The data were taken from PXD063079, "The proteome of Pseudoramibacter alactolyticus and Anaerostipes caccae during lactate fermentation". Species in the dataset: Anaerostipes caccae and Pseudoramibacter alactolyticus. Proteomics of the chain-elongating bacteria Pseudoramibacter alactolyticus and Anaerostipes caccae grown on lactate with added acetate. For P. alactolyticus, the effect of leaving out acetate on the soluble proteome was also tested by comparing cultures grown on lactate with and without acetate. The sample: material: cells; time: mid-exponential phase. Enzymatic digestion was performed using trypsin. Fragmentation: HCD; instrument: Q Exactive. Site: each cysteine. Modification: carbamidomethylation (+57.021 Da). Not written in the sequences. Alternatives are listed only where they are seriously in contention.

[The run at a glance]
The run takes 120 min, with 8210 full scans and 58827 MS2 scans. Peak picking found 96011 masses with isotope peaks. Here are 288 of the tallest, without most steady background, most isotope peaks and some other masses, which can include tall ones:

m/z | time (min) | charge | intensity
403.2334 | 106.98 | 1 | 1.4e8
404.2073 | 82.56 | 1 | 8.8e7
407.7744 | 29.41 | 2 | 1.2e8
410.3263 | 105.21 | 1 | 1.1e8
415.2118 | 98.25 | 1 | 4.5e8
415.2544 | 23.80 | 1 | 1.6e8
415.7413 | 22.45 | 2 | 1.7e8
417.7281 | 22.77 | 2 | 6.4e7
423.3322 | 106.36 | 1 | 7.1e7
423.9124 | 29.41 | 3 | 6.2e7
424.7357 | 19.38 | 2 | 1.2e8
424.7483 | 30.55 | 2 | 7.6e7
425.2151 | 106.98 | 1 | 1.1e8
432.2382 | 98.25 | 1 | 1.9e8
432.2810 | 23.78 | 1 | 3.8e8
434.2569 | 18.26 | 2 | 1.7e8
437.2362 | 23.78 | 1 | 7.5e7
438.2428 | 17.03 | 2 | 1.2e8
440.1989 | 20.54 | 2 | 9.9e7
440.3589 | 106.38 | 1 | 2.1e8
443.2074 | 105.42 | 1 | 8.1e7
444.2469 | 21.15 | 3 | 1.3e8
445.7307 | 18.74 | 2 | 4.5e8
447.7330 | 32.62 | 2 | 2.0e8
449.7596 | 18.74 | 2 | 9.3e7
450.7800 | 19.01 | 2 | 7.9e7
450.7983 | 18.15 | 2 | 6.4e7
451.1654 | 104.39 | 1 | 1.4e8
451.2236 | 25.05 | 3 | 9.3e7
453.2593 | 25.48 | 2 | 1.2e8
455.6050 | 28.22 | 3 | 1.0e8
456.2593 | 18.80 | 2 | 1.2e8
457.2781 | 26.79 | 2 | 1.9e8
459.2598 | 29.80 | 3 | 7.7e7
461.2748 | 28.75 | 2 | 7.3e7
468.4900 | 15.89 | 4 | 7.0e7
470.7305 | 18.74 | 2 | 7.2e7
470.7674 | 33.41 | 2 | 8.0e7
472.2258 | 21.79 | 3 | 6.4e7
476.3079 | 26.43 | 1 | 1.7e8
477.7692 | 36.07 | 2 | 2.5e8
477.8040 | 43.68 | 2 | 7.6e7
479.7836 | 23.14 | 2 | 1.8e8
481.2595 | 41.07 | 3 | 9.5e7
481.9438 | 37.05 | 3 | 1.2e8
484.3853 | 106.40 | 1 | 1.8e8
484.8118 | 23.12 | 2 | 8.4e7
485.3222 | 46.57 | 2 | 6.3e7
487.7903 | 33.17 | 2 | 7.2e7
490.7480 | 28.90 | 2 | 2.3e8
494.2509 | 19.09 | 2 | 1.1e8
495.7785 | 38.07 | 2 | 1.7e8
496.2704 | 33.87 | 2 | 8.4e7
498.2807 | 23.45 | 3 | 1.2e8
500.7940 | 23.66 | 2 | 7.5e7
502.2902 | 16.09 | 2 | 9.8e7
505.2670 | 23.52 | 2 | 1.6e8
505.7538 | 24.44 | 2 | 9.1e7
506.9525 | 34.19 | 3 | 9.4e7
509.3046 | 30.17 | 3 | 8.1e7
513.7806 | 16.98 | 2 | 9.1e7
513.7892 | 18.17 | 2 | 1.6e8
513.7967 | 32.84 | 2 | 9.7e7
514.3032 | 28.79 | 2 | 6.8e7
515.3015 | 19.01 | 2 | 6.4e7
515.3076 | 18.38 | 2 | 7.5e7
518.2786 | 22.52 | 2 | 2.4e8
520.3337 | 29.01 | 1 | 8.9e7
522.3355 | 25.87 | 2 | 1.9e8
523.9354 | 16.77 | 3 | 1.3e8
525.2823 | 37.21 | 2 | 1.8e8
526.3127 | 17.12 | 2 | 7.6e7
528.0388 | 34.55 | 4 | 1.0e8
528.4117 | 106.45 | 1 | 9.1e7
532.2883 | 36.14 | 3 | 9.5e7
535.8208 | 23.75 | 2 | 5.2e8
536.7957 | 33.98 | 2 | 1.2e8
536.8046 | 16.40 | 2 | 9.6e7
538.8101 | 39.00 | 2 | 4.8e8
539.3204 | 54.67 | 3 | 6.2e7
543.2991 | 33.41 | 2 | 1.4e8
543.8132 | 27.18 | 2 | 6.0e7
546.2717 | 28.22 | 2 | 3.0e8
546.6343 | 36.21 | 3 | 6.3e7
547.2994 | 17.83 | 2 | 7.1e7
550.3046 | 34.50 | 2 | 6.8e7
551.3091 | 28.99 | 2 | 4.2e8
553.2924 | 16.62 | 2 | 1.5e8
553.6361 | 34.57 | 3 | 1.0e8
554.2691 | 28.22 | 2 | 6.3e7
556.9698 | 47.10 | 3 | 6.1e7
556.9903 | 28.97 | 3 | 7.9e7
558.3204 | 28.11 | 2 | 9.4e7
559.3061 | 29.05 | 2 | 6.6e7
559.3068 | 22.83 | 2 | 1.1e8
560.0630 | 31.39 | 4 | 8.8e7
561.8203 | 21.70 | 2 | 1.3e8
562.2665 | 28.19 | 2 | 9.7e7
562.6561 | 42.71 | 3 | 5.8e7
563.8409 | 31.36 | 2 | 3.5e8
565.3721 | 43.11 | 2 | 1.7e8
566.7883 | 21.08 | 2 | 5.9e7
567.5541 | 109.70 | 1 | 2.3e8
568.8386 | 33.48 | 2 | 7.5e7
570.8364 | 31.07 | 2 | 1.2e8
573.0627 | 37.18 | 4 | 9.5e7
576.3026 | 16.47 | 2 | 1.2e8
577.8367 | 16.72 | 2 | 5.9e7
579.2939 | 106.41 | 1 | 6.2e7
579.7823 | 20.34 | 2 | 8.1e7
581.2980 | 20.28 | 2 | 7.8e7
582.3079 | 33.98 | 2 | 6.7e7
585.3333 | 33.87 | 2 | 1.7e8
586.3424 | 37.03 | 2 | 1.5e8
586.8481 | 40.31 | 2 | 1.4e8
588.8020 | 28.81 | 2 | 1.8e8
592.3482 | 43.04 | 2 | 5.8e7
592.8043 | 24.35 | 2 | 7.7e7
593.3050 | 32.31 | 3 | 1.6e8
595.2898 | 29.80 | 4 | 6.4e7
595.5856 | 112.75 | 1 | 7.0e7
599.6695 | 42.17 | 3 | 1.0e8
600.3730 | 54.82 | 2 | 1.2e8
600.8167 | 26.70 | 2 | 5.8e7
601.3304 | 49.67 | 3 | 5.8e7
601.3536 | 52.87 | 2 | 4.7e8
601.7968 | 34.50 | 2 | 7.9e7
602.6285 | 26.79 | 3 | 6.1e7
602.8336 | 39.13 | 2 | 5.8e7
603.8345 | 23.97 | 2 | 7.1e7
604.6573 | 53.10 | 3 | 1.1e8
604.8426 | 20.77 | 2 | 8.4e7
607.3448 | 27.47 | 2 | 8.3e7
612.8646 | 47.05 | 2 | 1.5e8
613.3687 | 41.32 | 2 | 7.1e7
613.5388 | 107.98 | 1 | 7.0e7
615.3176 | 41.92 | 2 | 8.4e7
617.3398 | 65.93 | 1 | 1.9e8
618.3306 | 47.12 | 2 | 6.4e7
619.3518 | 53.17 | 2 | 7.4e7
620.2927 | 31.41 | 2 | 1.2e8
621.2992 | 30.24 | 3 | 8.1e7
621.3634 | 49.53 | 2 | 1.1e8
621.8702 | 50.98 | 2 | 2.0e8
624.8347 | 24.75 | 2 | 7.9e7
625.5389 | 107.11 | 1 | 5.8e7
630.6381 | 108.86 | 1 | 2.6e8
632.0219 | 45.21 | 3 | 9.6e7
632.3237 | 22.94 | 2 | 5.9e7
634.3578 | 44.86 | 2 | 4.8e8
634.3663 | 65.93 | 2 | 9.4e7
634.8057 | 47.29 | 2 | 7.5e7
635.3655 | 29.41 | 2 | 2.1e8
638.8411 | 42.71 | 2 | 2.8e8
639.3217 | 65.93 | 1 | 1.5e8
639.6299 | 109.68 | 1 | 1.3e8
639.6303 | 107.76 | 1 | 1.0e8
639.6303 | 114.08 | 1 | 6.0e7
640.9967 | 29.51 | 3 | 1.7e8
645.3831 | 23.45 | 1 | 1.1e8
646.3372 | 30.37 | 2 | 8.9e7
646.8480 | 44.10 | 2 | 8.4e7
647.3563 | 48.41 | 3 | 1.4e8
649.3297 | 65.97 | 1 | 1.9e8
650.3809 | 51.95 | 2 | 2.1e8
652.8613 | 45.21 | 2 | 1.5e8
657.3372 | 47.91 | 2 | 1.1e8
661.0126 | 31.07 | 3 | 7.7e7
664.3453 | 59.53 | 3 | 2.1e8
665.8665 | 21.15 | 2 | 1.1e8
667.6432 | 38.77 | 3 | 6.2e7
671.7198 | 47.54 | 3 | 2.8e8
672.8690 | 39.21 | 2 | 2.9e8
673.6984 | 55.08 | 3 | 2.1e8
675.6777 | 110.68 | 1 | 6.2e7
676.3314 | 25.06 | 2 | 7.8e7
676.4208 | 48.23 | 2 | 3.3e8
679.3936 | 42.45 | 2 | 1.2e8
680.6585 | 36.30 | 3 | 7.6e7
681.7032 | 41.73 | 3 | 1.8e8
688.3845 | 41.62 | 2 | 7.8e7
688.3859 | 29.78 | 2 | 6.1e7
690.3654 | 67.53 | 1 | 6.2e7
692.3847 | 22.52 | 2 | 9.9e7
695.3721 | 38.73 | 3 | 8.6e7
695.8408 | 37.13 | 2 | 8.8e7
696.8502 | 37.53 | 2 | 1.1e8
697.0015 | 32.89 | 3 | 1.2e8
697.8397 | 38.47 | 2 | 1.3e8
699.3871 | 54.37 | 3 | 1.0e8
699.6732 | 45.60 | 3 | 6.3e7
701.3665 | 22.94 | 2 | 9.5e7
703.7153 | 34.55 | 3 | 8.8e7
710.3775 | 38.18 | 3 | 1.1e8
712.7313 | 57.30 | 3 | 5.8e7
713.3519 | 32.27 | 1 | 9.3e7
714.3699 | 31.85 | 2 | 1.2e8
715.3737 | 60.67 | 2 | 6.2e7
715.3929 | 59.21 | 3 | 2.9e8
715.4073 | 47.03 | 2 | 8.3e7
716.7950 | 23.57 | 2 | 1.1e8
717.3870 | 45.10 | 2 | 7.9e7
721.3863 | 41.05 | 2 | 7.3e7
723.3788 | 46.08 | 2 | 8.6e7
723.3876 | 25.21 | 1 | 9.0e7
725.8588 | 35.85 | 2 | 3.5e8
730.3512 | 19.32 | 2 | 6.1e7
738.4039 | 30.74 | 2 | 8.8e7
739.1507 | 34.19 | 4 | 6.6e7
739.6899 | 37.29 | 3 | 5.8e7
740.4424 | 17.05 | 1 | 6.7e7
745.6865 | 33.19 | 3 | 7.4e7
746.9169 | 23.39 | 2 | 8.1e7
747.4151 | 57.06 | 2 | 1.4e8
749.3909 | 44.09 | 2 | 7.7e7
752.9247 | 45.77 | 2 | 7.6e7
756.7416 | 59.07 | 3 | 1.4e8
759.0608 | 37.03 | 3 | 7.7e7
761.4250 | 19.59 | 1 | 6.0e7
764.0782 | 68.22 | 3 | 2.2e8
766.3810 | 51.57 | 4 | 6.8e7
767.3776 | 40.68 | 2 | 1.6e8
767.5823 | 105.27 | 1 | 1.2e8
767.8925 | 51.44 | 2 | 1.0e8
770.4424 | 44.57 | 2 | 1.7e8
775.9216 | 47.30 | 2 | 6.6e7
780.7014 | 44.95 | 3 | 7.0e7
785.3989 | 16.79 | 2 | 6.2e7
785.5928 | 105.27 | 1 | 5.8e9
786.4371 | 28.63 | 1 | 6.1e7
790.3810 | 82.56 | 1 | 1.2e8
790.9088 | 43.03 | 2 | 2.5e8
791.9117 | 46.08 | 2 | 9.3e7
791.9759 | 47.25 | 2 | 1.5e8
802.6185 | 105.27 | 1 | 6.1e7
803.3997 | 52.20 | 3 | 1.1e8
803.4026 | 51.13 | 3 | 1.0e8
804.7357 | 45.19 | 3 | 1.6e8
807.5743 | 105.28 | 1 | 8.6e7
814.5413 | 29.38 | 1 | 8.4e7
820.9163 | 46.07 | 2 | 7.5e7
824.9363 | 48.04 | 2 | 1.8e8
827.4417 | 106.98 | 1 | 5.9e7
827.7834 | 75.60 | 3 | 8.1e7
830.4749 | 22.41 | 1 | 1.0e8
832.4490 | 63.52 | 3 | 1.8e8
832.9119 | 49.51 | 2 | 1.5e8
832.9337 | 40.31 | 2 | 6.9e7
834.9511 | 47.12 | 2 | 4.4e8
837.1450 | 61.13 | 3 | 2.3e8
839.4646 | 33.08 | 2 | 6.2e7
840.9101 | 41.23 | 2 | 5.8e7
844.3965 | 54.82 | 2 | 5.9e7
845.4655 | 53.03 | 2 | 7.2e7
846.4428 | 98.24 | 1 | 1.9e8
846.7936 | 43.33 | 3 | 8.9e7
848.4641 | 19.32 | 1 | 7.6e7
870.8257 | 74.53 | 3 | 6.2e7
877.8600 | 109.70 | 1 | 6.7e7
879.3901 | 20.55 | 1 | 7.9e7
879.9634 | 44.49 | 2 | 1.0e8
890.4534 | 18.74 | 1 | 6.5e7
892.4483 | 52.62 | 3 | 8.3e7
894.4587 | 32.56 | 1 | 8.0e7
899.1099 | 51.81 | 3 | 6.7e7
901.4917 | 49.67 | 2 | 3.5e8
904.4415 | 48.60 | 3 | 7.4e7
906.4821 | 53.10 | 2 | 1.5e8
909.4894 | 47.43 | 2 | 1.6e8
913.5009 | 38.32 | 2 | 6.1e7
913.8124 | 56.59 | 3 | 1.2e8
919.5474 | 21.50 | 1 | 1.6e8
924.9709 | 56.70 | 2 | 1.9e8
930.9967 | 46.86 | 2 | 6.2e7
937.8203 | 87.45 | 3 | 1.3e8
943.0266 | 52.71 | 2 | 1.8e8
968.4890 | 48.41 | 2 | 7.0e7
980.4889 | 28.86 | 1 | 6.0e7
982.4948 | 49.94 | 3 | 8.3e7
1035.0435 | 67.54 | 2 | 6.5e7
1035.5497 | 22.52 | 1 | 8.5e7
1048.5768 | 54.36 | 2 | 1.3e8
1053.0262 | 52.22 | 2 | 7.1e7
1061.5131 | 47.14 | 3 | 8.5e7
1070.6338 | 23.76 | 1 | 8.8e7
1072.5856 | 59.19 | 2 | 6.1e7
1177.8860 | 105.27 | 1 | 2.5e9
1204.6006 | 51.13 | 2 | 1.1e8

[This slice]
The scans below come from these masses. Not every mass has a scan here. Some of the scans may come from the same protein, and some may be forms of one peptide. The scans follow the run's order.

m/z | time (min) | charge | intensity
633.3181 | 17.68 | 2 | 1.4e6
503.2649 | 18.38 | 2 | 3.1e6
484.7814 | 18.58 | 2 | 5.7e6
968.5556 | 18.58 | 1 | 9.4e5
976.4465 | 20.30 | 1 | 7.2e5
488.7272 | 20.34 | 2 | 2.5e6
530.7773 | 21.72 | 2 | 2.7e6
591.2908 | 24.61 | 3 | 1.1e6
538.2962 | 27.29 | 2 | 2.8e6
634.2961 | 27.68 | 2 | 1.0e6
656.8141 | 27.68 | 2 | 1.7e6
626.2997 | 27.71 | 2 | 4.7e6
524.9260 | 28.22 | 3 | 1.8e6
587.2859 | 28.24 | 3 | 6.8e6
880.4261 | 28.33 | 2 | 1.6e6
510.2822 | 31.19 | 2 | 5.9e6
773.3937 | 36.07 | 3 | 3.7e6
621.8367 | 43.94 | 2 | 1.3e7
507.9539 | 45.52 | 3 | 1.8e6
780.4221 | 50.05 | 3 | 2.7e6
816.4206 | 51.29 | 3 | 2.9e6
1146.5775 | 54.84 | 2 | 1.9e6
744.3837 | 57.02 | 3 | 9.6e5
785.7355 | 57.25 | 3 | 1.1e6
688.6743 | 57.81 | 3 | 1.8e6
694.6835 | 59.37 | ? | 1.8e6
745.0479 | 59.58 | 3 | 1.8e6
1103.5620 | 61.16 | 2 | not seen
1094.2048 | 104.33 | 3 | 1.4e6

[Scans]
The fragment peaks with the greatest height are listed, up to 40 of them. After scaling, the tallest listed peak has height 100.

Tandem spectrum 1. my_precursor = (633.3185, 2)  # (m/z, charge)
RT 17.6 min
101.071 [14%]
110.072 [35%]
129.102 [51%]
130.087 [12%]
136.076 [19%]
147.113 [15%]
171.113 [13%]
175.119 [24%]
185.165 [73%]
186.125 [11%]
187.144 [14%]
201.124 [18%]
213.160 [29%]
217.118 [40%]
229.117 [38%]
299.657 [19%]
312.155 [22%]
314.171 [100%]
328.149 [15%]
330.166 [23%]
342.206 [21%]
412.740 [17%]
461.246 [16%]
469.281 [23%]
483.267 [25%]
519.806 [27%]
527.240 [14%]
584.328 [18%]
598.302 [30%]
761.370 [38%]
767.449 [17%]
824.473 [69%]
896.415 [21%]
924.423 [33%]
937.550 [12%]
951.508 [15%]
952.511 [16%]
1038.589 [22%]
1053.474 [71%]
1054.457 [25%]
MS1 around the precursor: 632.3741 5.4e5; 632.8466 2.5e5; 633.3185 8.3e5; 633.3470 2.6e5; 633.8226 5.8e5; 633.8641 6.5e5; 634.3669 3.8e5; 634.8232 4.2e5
Peak identities:
185.165 → a2
1053.474 → y8
761.370 → y6
110.072 → imm. H
924.423 → y7
598.302 → y5
213.160 → b2
175.119 → y1
342.206 → b3
136.076 → imm. Y
299.657 → y5++
461.246 → y4
527.240 → y8++
101.071 → imm. Q
Peptide: VIEYYHQSAR
Confidence: almost certain
Not ruled out: none close
Protein: Mannitol dehydrogenase domain protein (ANACAC_00940, B0MBZ7, Anaerostipes caccae)
Probably co-isolated: VETIGGVKPNPR, charge 2, m/z 633.86; its peaks: b2 229.117, b3 330.166, y4 483.267, y7 767.449, y8 824.473

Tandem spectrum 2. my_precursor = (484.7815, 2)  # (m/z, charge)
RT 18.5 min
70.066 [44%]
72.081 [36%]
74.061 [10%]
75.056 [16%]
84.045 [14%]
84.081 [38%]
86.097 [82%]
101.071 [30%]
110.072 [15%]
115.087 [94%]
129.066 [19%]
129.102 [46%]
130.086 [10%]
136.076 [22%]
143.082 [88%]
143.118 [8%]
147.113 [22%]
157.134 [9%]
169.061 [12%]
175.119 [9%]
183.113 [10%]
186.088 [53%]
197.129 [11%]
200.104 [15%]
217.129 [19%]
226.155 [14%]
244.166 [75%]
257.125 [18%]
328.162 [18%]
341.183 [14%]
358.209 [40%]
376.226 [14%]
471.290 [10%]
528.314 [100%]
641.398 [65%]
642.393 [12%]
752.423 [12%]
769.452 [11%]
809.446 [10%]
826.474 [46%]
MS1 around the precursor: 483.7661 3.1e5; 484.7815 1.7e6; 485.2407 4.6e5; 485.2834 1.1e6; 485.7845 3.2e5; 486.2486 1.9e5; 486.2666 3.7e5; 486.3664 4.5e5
Peak identities:
528.314 → y5
115.087 → a2
143.082 → b2
86.097 → imm. L/I
244.166 → y2
641.398 → y6
186.088 → internal-GQ
826.474 → y8
129.102 → y1-H2O
70.066 → imm. P
358.209 → y3
84.081 → imm. K-NH3
101.071 → imm. Q
147.113 → y1
129.066 → internal-AG
257.125 → internal-AGQ
328.162 → b4
200.104 → b3
341.183 → y3-NH3
226.155 → y2-H2O
84.045 → imm. Q-NH3
769.452 → y7
130.086 → y1-NH3
809.446 → y8-NH3
471.290 → y4
Peptide: AAGQLGINPK
Confidence: almost certain
Not ruled out: none close
Protein: HAD hydrolase, family IA, variant 3 (ANACAC_00560, B0MAI5, Anaerostipes caccae)

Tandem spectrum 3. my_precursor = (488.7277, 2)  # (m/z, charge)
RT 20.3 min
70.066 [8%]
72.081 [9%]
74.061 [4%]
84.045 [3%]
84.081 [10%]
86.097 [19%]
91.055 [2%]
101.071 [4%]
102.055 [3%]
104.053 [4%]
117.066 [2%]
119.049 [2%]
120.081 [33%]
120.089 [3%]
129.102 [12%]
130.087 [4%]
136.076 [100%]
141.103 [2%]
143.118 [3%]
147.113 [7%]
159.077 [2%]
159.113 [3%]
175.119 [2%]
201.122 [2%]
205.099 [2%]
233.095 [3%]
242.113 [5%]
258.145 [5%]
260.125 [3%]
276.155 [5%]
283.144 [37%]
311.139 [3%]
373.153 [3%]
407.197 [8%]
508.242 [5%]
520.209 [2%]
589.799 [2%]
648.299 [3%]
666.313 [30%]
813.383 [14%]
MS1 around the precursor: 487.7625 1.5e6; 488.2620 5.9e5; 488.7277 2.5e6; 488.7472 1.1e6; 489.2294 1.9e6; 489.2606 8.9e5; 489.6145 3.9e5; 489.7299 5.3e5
Peak identities:
136.076 → imm. Y
283.144 → a2
120.081 → imm. F
666.313 → y6
813.383 → y7
129.102 → y1-H2O
84.081 → imm. K-NH3
407.197 → y3
147.113 → y1
508.242 → y4
258.145 → y2-H2O
276.155 → y2
242.113 → internal-GTT-H2O
130.087 → y1-NH3
74.061 → imm. T
104.053 → imm. M
648.299 → y6-H2O
311.139 → b2
260.125 → internal-GTT
84.045 → imm. E-H2O
102.055 → imm. E
233.095 → internal-TM
159.077 → internal-GT
205.099 → internal-FG
Peptide: YFGTTMEK
Confidence: almost certain
Not ruled out: none close
Protein: HAD hydrolase, family IA, variant 3 (ANACAC_00560, B0MAI5, Anaerostipes caccae)

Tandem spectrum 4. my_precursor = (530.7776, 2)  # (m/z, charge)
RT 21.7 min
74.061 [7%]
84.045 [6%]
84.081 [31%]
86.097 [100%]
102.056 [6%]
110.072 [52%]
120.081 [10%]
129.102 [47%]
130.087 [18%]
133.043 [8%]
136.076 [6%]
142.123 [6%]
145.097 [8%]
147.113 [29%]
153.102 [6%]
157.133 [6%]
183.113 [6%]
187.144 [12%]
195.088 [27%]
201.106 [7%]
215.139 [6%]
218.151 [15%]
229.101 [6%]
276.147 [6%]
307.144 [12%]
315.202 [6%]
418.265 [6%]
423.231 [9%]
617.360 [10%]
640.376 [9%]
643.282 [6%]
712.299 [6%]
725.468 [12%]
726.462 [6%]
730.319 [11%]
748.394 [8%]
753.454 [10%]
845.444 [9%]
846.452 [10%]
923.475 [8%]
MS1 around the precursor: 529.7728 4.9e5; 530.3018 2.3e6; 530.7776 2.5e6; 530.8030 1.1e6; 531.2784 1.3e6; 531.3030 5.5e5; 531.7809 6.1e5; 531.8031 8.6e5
Peak identities:
86.097 → imm. L/I
110.072 → imm. H
129.102 → y1-H2O
84.081 → imm. K-NH3
147.113 → y1
195.088 → b2
130.087 → y1-NH3
218.151 → y2
730.319 → b7
120.081 → imm. F
923.475 → y9
712.299 → b7-H2O
418.265 → y4
643.282 → b6
276.147 → b3-H2O
Peptide: HGVSFDSIAK
Confidence: almost certain
Not ruled out: none close
Protein: Mannitol dehydrogenase domain protein (ANACAC_00940, B0MBZ7, Anaerostipes caccae)

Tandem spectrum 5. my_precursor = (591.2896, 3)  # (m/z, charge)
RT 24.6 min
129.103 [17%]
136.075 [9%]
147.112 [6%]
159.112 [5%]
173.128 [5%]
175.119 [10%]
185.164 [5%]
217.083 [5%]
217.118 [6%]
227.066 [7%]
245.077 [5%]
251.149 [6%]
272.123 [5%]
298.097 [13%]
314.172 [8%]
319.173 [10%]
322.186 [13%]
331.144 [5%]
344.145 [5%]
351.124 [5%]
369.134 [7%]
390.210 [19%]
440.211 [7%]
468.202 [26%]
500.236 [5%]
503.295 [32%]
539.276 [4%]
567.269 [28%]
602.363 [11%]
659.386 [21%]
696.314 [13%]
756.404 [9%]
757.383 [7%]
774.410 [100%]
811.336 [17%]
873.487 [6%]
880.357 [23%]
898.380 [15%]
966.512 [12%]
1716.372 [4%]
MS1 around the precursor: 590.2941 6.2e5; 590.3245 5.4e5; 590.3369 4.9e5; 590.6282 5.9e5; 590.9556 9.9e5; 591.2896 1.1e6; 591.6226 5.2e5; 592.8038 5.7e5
Peak identities:
774.410 → y8
503.295 → y5
567.269 → b5
468.202 → b4
880.357 → b8-H2O
659.386 → y7
390.210 → y4
811.336 → b7
898.380 → b8
298.097 → b2
696.314 → b6
602.363 → y6
175.119 → y1
319.173 → y3
756.404 → y8-H2O
369.134 → b3
440.211 → a4
227.066 → internal-ED-H2O
757.383 → y8-NH3
873.487 → y9
331.144 → internal-CAV
245.077 → internal-ED
344.145 → internal-VED
272.123 → internal-VN(+0.98)G
217.083 → internal-ED-CO
351.124 → b3-H2O
539.276 → a5
Peptide: HCAVVEDSVN(+0.98)GVLAGSR picked at isotope +1
Confidence: highly likely
Not ruled out: none close
Protein: HAD hydrolase, family IA, variant 3 (ANACAC_00560, B0MAI5, Anaerostipes caccae)

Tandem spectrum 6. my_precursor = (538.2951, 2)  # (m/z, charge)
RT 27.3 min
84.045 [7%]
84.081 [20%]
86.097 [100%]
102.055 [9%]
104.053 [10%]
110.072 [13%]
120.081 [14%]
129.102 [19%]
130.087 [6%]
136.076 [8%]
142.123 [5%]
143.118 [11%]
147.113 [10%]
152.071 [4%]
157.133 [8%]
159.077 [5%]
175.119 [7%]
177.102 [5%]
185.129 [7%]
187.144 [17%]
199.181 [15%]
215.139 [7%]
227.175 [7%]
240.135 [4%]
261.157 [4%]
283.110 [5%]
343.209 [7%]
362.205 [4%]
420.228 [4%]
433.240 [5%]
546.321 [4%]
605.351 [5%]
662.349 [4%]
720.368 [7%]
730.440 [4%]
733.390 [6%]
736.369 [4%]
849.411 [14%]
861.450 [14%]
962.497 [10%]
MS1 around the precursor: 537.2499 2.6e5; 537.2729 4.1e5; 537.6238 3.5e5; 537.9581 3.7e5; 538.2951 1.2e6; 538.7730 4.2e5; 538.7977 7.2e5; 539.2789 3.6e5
Peak identities:
86.097 → imm. L/I
84.081 → imm. K-NH3
129.102 → y1-H2O
187.144 → a2
861.450 → y8
147.113 → y1
962.497 → y9
102.055 → imm. E
84.045 → imm. E-H2O
215.139 → b2
733.390 → y6
130.087 → y1-NH3
159.077 → internal-TG
420.228 → y3
662.349 → y5
Peptide: LTGAAELCLK
Confidence: almost certain
Not ruled out: none close
Protein: Mannitol dehydrogenase domain protein (ANACAC_00940, B0MBZ7, Anaerostipes caccae)

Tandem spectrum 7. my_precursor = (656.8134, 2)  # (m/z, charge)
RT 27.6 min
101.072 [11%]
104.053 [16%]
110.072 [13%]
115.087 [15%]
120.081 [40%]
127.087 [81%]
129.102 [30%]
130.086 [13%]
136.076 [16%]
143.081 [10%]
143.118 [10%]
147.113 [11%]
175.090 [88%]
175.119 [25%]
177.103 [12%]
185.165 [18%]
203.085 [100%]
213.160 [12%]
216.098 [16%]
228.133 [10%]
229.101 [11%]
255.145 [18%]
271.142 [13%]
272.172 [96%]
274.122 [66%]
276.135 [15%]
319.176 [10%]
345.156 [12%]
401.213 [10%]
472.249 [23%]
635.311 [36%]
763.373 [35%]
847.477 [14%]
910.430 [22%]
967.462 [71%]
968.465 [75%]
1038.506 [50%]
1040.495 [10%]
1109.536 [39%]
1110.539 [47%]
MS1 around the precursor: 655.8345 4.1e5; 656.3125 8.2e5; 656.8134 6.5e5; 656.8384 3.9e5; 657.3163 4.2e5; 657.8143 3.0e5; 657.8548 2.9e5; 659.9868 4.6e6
Peak identities:
203.085 → b2
272.172 → y2
175.090 → a2
968.465 → y8 iso1
967.462 → y8
274.122 → b3
1038.506 → y9
1110.539 → y10 iso1
120.081 → imm. F
1109.536 → y10
635.311 → y5
763.373 → y6
175.119 → y1
472.249 → y4
255.145 → y2-NH3
136.076 → imm. Y
104.053 → imm. M
115.087 → internal-AA-CO
276.135 → internal-FQ
345.156 → b4
101.072 → imm. Q
401.213 → y3
143.081 → internal-AA
Peptide: AMAAGFQYAEPR picked at isotope +1
Confidence: almost certain
Not ruled out: none close
Protein: Mannitol dehydrogenase domain protein (ANACAC_00940, B0MBZ7, Anaerostipes caccae)

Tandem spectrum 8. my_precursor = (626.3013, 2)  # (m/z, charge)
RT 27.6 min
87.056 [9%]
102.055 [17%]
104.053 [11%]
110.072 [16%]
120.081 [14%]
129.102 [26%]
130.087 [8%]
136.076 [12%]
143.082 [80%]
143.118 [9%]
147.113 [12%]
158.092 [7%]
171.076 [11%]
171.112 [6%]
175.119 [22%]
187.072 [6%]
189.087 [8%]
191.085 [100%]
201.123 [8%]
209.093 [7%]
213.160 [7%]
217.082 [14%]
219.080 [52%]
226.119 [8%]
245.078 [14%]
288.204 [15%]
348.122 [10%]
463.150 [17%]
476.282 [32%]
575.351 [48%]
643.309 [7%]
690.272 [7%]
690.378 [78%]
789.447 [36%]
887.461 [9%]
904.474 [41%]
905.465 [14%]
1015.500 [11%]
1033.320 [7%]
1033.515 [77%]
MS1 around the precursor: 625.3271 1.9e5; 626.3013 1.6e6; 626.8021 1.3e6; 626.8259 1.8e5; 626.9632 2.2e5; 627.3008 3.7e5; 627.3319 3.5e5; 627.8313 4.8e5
Peak identities:
191.085 → a2
690.378 → y6
1033.515 → y9
219.080 → b2
575.351 → y5
904.474 → y8
789.447 → y7
476.282 → y4
175.119 → y1
463.150 → b4
102.055 → imm. E
288.204 → y2
245.078 → internal-ED
217.082 → internal-ED-CO
104.053 → imm. M
1015.500 → y9-H2O
171.076 → internal-ST-H2O
348.122 → b3
189.087 → internal-ST
158.092 → y1-NH3
Peptide: SMEDVDVSTLR
Confidence: almost certain
Not ruled out: none close
Protein: HAD hydrolase, family IA, variant 3 (ANACAC_00560, B0MAI5, Anaerostipes caccae)

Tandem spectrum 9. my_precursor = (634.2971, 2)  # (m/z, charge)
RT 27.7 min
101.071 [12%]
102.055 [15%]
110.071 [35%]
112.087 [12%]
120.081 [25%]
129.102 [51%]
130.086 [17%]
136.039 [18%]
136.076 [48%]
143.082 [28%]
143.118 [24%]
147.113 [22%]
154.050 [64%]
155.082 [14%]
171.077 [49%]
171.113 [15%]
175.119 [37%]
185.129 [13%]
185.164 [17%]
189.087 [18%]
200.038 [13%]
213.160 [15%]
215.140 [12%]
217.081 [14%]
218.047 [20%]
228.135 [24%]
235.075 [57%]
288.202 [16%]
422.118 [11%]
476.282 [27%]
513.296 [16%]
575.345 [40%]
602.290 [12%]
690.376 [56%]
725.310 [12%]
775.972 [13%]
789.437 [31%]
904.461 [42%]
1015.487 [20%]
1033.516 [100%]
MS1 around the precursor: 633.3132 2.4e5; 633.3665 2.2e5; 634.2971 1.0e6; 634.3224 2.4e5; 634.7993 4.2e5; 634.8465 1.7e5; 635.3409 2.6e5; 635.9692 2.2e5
Relative to scan 8, this peptide measures about 15.99 Da heavier. Recurring here: scan 8's y1, y2, y4, y5, y6, y7, y8 and y9. Moved by the same mass: that scan's b2 to 235.075.
Peak identities:
1033.516 → y9
235.075 → b2
690.376 → y6
171.077 → b2-CH4SO
904.461 → y8
575.345 → y5
175.119 → y1
789.437 → y7
476.282 → y4
288.202 → y2
102.055 → imm. E
112.087 → imm. R-NH3
Peptide: SM(+15.99)EDVDVSTLR
Confidence: almost certain
Not ruled out: none close
Protein: HAD hydrolase, family IA, variant 3 (ANACAC_00560, B0MAI5, Anaerostipes caccae)

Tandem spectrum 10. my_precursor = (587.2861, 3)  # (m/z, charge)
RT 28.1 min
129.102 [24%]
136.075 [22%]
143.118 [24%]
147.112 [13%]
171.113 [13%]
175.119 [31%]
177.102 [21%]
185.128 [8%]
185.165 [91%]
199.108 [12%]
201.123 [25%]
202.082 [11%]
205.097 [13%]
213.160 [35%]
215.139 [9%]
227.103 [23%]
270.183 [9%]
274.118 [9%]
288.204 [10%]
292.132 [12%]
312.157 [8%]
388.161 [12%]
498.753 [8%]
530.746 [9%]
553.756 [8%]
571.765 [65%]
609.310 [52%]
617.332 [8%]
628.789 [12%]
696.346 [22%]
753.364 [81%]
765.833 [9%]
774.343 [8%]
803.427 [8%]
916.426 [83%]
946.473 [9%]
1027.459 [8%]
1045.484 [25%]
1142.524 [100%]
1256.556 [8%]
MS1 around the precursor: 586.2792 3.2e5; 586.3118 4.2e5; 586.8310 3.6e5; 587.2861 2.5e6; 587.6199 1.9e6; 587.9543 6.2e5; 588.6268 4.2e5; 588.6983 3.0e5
Peak identities:
1142.524 → y10
185.165 → a2
916.426 → y8
753.364 → y7
571.765 → y10++
609.310 → y5
213.160 → b2
175.119 → y1
1045.484 → y9
143.118 → internal-LG-CO
227.103 → internal-PE
136.075 → imm. Y
696.346 → y6
177.102 → internal-GF-CO
205.097 → internal-GF
171.113 → internal-LG
292.132 → internal-GFS
628.789 → y11++
199.108 → internal-PE-CO
202.082 → internal-SN
270.183 → b3
274.118 → internal-GFS-H2O
765.833 → y14-NH3++
1256.556 → y11
774.343 → y14++
1027.459 → y9-H2O
Peptide: VLGFSNPEYGSPAHER
Confidence: almost certain
Not ruled out: none close
Protein: HAD hydrolase, family IA, variant 3 (ANACAC_00560, B0MAI5, Anaerostipes caccae)

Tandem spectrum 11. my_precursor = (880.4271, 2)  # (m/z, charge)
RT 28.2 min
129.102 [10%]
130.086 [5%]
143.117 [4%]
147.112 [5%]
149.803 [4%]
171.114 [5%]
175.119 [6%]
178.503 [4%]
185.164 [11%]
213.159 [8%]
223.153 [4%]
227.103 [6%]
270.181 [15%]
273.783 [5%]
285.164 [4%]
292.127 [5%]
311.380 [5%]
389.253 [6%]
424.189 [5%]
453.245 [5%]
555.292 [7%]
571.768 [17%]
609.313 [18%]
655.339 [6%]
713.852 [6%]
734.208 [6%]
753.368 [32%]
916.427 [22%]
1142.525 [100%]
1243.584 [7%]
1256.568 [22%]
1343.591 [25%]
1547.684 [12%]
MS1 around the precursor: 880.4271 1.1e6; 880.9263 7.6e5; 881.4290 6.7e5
The same neutral mass as scan 10, in a different charge state and at about the same time. Shared peaks include that scan's b3, y1, y5, y7, y8, y10, y10++ and y11.
Peak identities:
1142.525 → y10
753.368 → y7
1343.591 → y12
916.427 → y8
1256.568 → y11
609.313 → y5
571.768 → y10++
270.181 → b3
1547.684 → y14
185.164 → a2
213.159 → b2
227.103 → internal-PE
175.119 → y1
292.127 → internal-GFS
424.189 → y3-NH3
171.114 → internal-LG
143.117 → internal-LG-CO
Peptide: VLGFSNPEYGSPAHER
Confidence: almost certain
Not ruled out: none close
Protein: HAD hydrolase, family IA, variant 3 (ANACAC_00560, B0MAI5, Anaerostipes caccae)

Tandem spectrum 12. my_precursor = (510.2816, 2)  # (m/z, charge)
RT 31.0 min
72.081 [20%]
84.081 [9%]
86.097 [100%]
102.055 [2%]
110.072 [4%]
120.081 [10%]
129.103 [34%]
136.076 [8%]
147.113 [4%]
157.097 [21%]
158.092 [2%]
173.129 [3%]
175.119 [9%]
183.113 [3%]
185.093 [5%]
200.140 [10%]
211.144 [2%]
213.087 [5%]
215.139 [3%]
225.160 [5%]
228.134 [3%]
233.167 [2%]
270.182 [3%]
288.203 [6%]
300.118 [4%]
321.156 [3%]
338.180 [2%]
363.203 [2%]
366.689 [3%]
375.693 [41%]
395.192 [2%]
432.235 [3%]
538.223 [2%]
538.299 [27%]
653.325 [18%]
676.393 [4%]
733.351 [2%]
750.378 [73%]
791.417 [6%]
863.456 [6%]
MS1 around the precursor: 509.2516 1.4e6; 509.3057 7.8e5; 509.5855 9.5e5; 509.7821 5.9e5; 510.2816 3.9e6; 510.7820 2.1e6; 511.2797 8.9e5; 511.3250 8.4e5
Peak identities:
86.097 → imm. L/I
750.378 → y6
375.693 → y6++
129.103 → a2
538.299 → y4
157.097 → b2
72.081 → imm. V
653.325 → y5
175.119 → y1
136.076 → imm. Y
863.456 → y7
185.093 → internal-PD-CO
213.087 → internal-PD
300.118 → internal-PDS
321.156 → y2-NH3
270.182 → b3
366.689 → y6-H2O++
432.235 → y7++
158.092 → y1-NH3
733.351 → y6-NH3
211.144 → internal-LP
338.180 → y2
Peptide: GVLPDSIYR
Confidence: almost certain
Not ruled out: none close
Protein: Mannitol dehydrogenase domain protein (ANACAC_00940, B0MBZ7, Anaerostipes caccae)

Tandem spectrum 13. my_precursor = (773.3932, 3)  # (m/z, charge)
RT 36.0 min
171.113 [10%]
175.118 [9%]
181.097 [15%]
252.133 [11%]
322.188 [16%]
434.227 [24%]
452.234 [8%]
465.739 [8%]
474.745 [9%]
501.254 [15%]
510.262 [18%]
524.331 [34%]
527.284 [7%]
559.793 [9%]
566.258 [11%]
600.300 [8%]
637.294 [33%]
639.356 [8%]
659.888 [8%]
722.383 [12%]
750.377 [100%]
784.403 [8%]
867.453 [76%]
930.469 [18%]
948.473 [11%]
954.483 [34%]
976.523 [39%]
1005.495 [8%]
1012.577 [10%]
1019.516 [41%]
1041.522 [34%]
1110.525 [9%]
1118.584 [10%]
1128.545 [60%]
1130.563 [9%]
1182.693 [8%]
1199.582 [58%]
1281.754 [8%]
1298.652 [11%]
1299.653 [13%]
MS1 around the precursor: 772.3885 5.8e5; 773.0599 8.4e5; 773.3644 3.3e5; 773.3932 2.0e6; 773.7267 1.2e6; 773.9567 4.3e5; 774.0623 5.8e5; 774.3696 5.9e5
Peak identities:
750.377 → b7
867.453 → y7
1128.545 → y10
1199.582 → y11
1019.516 → b10
1041.522 → y9
954.483 → y8
524.331 → y4
637.294 → b6
434.227 → y7++
510.262 → b10++
930.469 → b9-H2O
322.188 → b3
501.254 → b10-H2O++
1299.653 → y12 iso1
722.383 → a7
948.473 → b9
1298.652 → y12
171.113 → internal-GI
1118.584 → b11
175.118 → y1
474.745 → b9++
559.793 → b11++
1110.525 → y10-H2O
784.403 → y15++
465.739 → b9-H2O++
639.356 → y5
600.300 → y11++
527.284 → internal-PTAVAS
Peptide: ALHEEGIPTAVASSSPMDHIVR picked at isotope +1
Confidence: almost certain
Not ruled out: none close
Protein: HAD hydrolase, family IA, variant 3 (ANACAC_00560, B0MAI5, Anaerostipes caccae)

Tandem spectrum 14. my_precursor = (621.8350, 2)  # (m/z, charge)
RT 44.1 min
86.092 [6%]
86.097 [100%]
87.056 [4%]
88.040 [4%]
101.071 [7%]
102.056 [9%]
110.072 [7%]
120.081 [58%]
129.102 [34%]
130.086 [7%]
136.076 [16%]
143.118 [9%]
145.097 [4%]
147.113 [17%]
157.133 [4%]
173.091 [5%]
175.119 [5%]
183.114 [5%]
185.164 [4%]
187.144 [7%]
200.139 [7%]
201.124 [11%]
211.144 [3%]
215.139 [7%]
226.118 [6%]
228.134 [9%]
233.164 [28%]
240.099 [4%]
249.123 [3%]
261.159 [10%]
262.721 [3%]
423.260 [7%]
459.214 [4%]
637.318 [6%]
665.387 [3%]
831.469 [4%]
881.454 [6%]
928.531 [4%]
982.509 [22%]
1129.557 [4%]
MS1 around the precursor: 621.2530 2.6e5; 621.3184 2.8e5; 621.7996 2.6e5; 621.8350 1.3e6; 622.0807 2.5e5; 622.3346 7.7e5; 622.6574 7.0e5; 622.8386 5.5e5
Peak identities:
86.097 → imm. L/I
120.081 → imm. F
129.102 → y1-H2O
233.164 → a2
982.509 → y8
147.113 → y1
136.076 → imm. Y
261.159 → b2
102.056 → imm. E
130.086 → y1-NH3
215.139 → internal-TI
187.144 → internal-TI-CO
423.260 → y3
881.454 → y7
88.040 → imm. D
249.123 → internal-FT
665.387 → y5
Peptide: LFTDTIEYLK
Confidence: almost certain
Not ruled out: none close
Protein: HAD hydrolase, family IA, variant 3 (ANACAC_00560, B0MAI5, Anaerostipes caccae)

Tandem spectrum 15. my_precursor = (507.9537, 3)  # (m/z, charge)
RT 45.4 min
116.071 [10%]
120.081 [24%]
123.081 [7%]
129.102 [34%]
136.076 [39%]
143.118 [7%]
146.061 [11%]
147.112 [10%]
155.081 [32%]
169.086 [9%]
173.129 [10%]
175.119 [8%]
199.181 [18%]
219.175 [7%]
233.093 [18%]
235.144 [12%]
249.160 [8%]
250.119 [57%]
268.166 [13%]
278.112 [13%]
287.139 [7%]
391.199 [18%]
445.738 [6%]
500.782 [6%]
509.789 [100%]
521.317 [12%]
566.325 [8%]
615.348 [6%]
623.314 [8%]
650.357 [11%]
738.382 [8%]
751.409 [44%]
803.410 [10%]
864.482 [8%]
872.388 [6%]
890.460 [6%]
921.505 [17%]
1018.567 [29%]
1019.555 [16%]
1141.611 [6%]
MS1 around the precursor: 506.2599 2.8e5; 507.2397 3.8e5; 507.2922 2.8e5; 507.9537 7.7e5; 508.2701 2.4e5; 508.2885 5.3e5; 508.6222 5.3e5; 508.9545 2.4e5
Peak identities:
509.789 → y9++
250.119 → a2
751.409 → y6
136.076 → imm. Y
129.102 → y1-H2O
155.081 → internal-PG
1018.567 → y9
120.081 → imm. F
391.199 → b3
921.505 → y8
278.112 → b2
268.166 → internal-IPG
521.317 → y4
650.357 → y5
147.112 → y1
864.482 → y7
566.325 → y10++
500.782 → y9-H2O++
Peptide: NYLIPGITEAFRK
Confidence: almost certain
Not ruled out: none close
Protein: Mannitol dehydrogenase domain protein (ANACAC_00940, B0MBZ7, Anaerostipes caccae)

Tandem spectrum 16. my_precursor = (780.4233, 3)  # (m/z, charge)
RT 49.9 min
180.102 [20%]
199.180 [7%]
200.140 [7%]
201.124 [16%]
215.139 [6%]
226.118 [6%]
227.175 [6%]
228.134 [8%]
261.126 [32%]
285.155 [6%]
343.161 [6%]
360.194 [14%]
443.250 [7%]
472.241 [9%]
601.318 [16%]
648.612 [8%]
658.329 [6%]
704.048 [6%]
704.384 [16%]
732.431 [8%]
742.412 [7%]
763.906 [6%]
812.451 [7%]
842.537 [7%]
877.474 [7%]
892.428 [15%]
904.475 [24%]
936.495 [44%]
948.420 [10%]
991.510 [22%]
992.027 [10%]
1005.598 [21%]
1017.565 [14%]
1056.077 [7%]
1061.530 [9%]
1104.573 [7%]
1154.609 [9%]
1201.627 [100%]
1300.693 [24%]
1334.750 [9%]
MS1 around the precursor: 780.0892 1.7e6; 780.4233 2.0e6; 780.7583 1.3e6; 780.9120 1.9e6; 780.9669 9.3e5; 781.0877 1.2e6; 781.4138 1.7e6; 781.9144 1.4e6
Peak identities:
812.451 → b8
763.906 → y15++
215.139 → a2
Peptide: ELSGRGVLIVSGMARGIDGASHR picked at isotope +1
Confidence: about even
Not ruled out: none close
Protein: DNA protecting protein DprA (dprA, B0MDM2, Anaerostipes caccae), if the peptide is right

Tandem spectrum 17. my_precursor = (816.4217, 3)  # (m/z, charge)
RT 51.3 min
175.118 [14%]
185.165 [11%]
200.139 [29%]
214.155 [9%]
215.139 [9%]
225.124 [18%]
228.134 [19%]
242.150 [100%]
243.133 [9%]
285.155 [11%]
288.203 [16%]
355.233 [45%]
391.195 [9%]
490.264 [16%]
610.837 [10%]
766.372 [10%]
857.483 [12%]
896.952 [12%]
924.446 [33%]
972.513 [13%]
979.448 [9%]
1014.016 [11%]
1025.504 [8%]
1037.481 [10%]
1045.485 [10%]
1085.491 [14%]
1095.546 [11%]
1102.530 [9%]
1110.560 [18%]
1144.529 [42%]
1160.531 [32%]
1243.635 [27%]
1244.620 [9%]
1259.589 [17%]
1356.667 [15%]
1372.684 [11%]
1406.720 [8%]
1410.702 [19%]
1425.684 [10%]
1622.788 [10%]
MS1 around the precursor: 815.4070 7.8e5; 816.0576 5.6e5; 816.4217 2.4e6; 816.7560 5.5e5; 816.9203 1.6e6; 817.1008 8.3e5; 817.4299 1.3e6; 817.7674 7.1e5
Peak identities:
200.139 → a2
228.134 → b2
1110.560 → y21++
175.118 → y1
972.513 → y9
896.952 → y17++
857.483 → y8
285.155 → b3
1622.788 → y15
1025.504 → y19++
1406.720 → y13
Peptide: NIGIEQAVSEYTGLDADSPIAKR
Confidence: highly likely
Not ruled out: none close
Protein: Mannitol dehydrogenase domain protein (ANACAC_00940, B0MBZ7, Anaerostipes caccae)

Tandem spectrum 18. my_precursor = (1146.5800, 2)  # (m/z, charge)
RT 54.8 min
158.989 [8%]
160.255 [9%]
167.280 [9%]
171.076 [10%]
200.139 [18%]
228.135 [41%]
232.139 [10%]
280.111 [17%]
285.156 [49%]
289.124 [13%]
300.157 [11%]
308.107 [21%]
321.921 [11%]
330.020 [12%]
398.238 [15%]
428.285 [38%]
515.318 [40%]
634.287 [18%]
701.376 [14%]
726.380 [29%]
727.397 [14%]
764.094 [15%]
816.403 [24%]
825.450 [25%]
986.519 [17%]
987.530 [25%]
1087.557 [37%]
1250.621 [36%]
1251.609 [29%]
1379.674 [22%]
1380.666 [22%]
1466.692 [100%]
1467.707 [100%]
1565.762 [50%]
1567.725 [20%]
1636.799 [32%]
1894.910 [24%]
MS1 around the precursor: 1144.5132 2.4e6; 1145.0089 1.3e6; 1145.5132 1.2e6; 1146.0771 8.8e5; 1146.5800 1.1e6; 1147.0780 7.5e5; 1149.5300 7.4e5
Peak identities:
1467.707 → y14 iso1
1466.692 → y14
1565.762 → y15
285.156 → b3
228.135 → b2
515.318 → y5
428.285 → y4
1087.557 → y11
1250.621 → y12
1636.799 → y16
726.380 → b7
825.450 → b8
987.530 → y10 iso1
816.403 → y8
1380.666 → y13 iso1
1379.674 → y13
200.139 → a2
986.519 → y10
398.238 → b4
701.376 → y7
300.157 → internal-GIE
Peptide: NIGIEQAVSEYTGLDADSPIAK picked at isotope +1
Confidence: almost certain
Not ruled out: none close
Protein: Mannitol dehydrogenase domain protein (ANACAC_00940, B0MBZ7, Anaerostipes caccae)

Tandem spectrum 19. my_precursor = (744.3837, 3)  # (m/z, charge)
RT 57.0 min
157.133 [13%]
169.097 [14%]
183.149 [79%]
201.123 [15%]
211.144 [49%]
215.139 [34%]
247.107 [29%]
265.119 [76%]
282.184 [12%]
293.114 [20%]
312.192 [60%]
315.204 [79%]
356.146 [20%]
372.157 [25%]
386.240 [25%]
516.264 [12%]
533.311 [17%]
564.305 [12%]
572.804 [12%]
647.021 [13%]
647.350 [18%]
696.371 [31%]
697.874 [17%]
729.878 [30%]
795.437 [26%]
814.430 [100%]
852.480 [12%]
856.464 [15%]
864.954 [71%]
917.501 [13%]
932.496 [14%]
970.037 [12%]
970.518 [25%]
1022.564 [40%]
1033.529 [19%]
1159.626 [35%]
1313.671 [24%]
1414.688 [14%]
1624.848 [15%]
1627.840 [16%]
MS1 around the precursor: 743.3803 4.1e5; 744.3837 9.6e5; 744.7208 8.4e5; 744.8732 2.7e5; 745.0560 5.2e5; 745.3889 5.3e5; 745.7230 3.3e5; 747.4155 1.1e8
Peak identities:
814.430 → y14++
315.204 → y3
183.149 → internal-PI-CO
265.119 → a2
864.954 → y15++
312.192 → internal-PIT
211.144 → internal-PI
1022.564 → y9
1159.626 → y10
215.139 → internal-IT
696.371 → y6
795.437 → y7
372.157 → b3-H2O
386.240 → y4
356.146 → internal-PEE
293.114 → b2
647.350 → y17+++ iso1
533.311 → y5
1627.840 → y14
201.123 → y2-NH3
169.097 → internal-AP
647.021 → y17+++
Peptide: EYPITPEELHNLVYFAPAK
Confidence: almost certain
Not ruled out: none close
Protein: Mannitol dehydrogenase domain protein (ANACAC_00940, B0MBZ7, Anaerostipes caccae)

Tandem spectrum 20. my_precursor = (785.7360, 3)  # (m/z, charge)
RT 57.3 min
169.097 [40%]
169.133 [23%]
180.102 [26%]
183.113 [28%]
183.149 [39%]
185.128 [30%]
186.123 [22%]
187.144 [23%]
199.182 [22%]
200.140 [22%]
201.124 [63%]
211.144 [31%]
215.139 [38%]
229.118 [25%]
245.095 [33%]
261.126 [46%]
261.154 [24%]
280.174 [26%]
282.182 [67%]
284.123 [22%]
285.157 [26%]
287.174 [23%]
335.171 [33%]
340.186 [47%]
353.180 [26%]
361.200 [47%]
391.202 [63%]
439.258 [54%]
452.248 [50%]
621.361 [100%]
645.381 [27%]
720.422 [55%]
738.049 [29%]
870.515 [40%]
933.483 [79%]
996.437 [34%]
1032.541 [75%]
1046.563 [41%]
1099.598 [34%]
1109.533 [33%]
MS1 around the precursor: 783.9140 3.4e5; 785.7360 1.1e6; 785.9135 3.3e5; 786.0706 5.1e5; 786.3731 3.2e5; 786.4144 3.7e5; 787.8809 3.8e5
Peak identities: nothing assigned
Peptide: no peptide assigned

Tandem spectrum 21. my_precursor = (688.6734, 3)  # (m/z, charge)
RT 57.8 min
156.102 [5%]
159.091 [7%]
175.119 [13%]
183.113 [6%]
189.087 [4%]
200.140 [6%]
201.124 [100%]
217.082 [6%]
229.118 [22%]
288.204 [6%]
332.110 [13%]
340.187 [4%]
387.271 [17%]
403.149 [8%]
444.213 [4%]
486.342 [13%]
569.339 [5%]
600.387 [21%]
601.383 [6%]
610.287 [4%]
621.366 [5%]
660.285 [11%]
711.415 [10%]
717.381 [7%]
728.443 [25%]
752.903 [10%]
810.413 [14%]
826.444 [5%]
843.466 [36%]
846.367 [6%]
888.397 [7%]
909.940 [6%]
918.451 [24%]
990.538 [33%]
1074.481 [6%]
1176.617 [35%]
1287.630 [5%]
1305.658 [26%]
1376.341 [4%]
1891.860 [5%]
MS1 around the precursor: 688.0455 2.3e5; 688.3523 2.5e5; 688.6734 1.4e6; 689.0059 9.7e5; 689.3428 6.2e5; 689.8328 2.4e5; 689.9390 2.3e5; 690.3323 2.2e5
Peak identities:
201.124 → a2
843.466 → y7
1176.617 → y9
990.538 → y8
1305.658 → y10
728.443 → y6
918.451 → y15++
229.118 → b2
600.387 → y5
387.271 → y3
810.413 → y13++
332.110 → internal-SED
486.342 → y4
175.119 → y1
752.903 → y12++
711.415 → y6-NH3
403.149 → internal-SEDA
888.397 → b8
159.091 → imm. W
717.381 → y11++
200.140 → internal-AK
288.204 → y2
217.082 → internal-SE
909.940 → y15-NH3++
1074.481 → b9
826.444 → y7-NH3
189.087 → internal-SE-CO
Peptide: DLSEDAKEWFDQNVVIR
Confidence: almost certain
Not ruled out: none close
Protein: Mannitol dehydrogenase domain protein (ANACAC_00940, B0MBZ7, Anaerostipes caccae)

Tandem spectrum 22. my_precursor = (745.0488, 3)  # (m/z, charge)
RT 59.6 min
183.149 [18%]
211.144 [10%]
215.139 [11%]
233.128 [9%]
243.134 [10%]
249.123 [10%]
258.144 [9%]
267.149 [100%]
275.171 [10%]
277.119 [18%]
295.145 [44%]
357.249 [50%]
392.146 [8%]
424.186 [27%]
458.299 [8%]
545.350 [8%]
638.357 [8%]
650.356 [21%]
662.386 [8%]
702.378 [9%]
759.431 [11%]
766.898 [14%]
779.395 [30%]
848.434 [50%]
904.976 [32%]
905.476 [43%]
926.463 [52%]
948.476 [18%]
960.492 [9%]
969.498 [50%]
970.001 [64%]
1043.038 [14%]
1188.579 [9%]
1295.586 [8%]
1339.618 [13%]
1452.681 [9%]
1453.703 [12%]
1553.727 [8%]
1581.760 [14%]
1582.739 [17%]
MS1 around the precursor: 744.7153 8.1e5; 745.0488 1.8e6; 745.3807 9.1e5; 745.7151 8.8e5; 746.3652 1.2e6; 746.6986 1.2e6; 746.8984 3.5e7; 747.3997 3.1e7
Peak identities:
267.149 → a2
970.001 → y16++ iso1
848.434 → y14++
357.249 → y3
969.498 → y16++
295.145 → b2
905.476 → y15++ iso1
904.976 → y15++
424.186 → b3
277.119 → internal-FE
183.149 → internal-PI-CO
766.898 → y13++
1043.038 → y17++
215.139 → internal-EI-CO
211.144 → internal-PI
243.134 → internal-EI
249.123 → internal-FT
960.492 → y16-H2O++
702.378 → y12++
662.386 → y6
458.299 → y4
1553.727 → b12-NH3
Peptide: FFEIYEEVVREEGFTPIK picked at isotope +1
Confidence: almost certain
Not ruled out: none close
Protein: HAD hydrolase, family IA, variant 3 (ANACAC_00560, B0MAI5, Anaerostipes caccae)

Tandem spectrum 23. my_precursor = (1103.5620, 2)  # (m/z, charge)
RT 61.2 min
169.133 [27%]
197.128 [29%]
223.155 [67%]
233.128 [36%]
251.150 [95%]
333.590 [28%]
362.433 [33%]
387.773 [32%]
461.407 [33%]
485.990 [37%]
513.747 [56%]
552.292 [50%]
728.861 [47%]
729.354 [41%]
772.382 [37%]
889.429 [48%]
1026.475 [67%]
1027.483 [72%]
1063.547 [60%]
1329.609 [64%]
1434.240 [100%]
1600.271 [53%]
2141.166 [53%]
Peak identities: nothing assigned
Peptide: unassigned

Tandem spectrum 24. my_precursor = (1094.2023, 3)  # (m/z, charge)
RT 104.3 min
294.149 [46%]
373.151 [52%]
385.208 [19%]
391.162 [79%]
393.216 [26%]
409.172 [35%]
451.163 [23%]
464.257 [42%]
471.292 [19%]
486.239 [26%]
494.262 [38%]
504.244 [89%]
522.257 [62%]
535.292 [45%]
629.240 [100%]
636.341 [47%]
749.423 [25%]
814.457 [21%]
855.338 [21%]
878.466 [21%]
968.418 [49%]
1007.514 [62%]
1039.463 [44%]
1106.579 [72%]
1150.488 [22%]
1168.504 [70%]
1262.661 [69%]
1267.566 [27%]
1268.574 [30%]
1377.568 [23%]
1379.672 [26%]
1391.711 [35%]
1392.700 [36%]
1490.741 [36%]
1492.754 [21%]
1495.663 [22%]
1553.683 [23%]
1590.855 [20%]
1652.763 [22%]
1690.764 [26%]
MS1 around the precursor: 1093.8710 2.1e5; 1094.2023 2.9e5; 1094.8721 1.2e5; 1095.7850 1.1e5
Peak identities:
629.240 → internal-PESEAD
504.244 → b5-H2O
391.162 → b4-H2O
1106.579 → y10
1262.661 → y12
1007.514 → y9
522.257 → b5
636.341 → y6
294.149 → y2
535.292 → y5
464.257 → y4
494.262 → a5
1391.711 → y13
409.172 → b4
393.216 → y3
749.423 → y7
1150.488 → b11
878.466 → y8
385.208 → internal-VVEG
471.292 → y5-CH4SO
Peptide: GYSTIPESEADPEIAEVVEGVVEEITAAVM(+15.99)K picked at isotope +2
Confidence: highly likely
Not ruled out: none close
Protein: Mannitol dehydrogenase domain protein (ANACAC_00940, B0MBZ7, Anaerostipes caccae)

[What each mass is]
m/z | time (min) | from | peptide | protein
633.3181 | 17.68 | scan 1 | VIEYYHQSAR | Mannitol dehydrogenase domain protein (B0MBZ7)
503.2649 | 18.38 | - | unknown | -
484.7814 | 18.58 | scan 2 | AAGQLGINPK | HAD hydrolase, family IA, variant 3 (B0MAI5)
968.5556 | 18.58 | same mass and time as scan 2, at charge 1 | AAGQLGINPK | HAD hydrolase, family IA, variant 3 (B0MAI5)
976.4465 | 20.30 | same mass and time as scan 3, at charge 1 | YFGTTMEK | HAD hydrolase, family IA, variant 3 (B0MAI5)
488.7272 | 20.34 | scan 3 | YFGTTMEK | HAD hydrolase, family IA, variant 3 (B0MAI5)
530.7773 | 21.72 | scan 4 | HGVSFDSIAK | Mannitol dehydrogenase domain protein (B0MBZ7)
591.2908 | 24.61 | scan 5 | HCAVVEDSVN(+0.98)GVLAGSR picked at isotope +1 | HAD hydrolase, family IA, variant 3 (B0MAI5)
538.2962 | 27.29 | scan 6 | LTGAAELCLK | Mannitol dehydrogenase domain protein (B0MBZ7)
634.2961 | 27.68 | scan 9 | SM(+15.99)EDVDVSTLR | HAD hydrolase, family IA, variant 3 (B0MAI5)
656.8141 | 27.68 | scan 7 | AMAAGFQYAEPR picked at isotope +1 | Mannitol dehydrogenase domain protein (B0MBZ7)
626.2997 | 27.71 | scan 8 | SMEDVDVSTLR | HAD hydrolase, family IA, variant 3 (B0MAI5)
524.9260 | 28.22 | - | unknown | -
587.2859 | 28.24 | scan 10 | VLGFSNPEYGSPAHER | HAD hydrolase, family IA, variant 3 (B0MAI5)
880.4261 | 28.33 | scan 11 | VLGFSNPEYGSPAHER | HAD hydrolase, family IA, variant 3 (B0MAI5)
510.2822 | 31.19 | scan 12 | GVLPDSIYR | Mannitol dehydrogenase domain protein (B0MBZ7)
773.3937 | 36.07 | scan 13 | ALHEEGIPTAVASSSPMDHIVR picked at isotope +1 | HAD hydrolase, family IA, variant 3 (B0MAI5)
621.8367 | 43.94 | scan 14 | LFTDTIEYLK | HAD hydrolase, family IA, variant 3 (B0MAI5)
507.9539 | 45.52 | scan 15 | NYLIPGITEAFRK | Mannitol dehydrogenase domain protein (B0MBZ7)
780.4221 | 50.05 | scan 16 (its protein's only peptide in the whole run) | ELSGRGVLIVSGMARGIDGASHR picked at isotope +1 (only a guess) | dprA, if the peptide is right (rests on one peptide)
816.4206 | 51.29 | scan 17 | NIGIEQAVSEYTGLDADSPIAKR | Mannitol dehydrogenase domain protein (B0MBZ7)
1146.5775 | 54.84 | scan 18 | NIGIEQAVSEYTGLDADSPIAK picked at isotope +1 | Mannitol dehydrogenase domain protein (B0MBZ7)
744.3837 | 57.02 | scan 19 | EYPITPEELHNLVYFAPAK | Mannitol dehydrogenase domain protein (B0MBZ7)
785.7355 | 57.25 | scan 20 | unknown | -
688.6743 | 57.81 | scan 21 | DLSEDAKEWFDQNVVIR | Mannitol dehydrogenase domain protein (B0MBZ7)
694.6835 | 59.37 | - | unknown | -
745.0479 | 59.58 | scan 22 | FFEIYEEVVREEGFTPIK picked at isotope +1 | HAD hydrolase, family IA, variant 3 (B0MAI5)
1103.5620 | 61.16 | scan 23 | unknown | -
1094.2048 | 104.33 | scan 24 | GYSTIPESEADPEIAEVVEGVVEEITAAVM(+15.99)K picked at isotope +2 | Mannitol dehydrogenase domain protein (B0MBZ7)

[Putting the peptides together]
- Scans 1, 4, 6, 7, 12, 15, 17, 18, 19, 21 and 24: 11 peptides of Mannitol dehydrogenase domain protein (ANACAC_00940, B0MBZ7, Anaerostipes caccae). These scans cover residues 127-156, 230-288, 303-334 and 347-379 of its 379 residues.
- Scans 2, 3, 5, 8, 9, 10, 11, 13, 14 and 22: 8 peptides of HAD hydrolase, family IA, variant 3 (ANACAC_00560, B0MAI5, Anaerostipes caccae). These scans cover residues 43-60, 72-89, 97-118, 151-177, 182-197 and 204-214 of its 218 residues.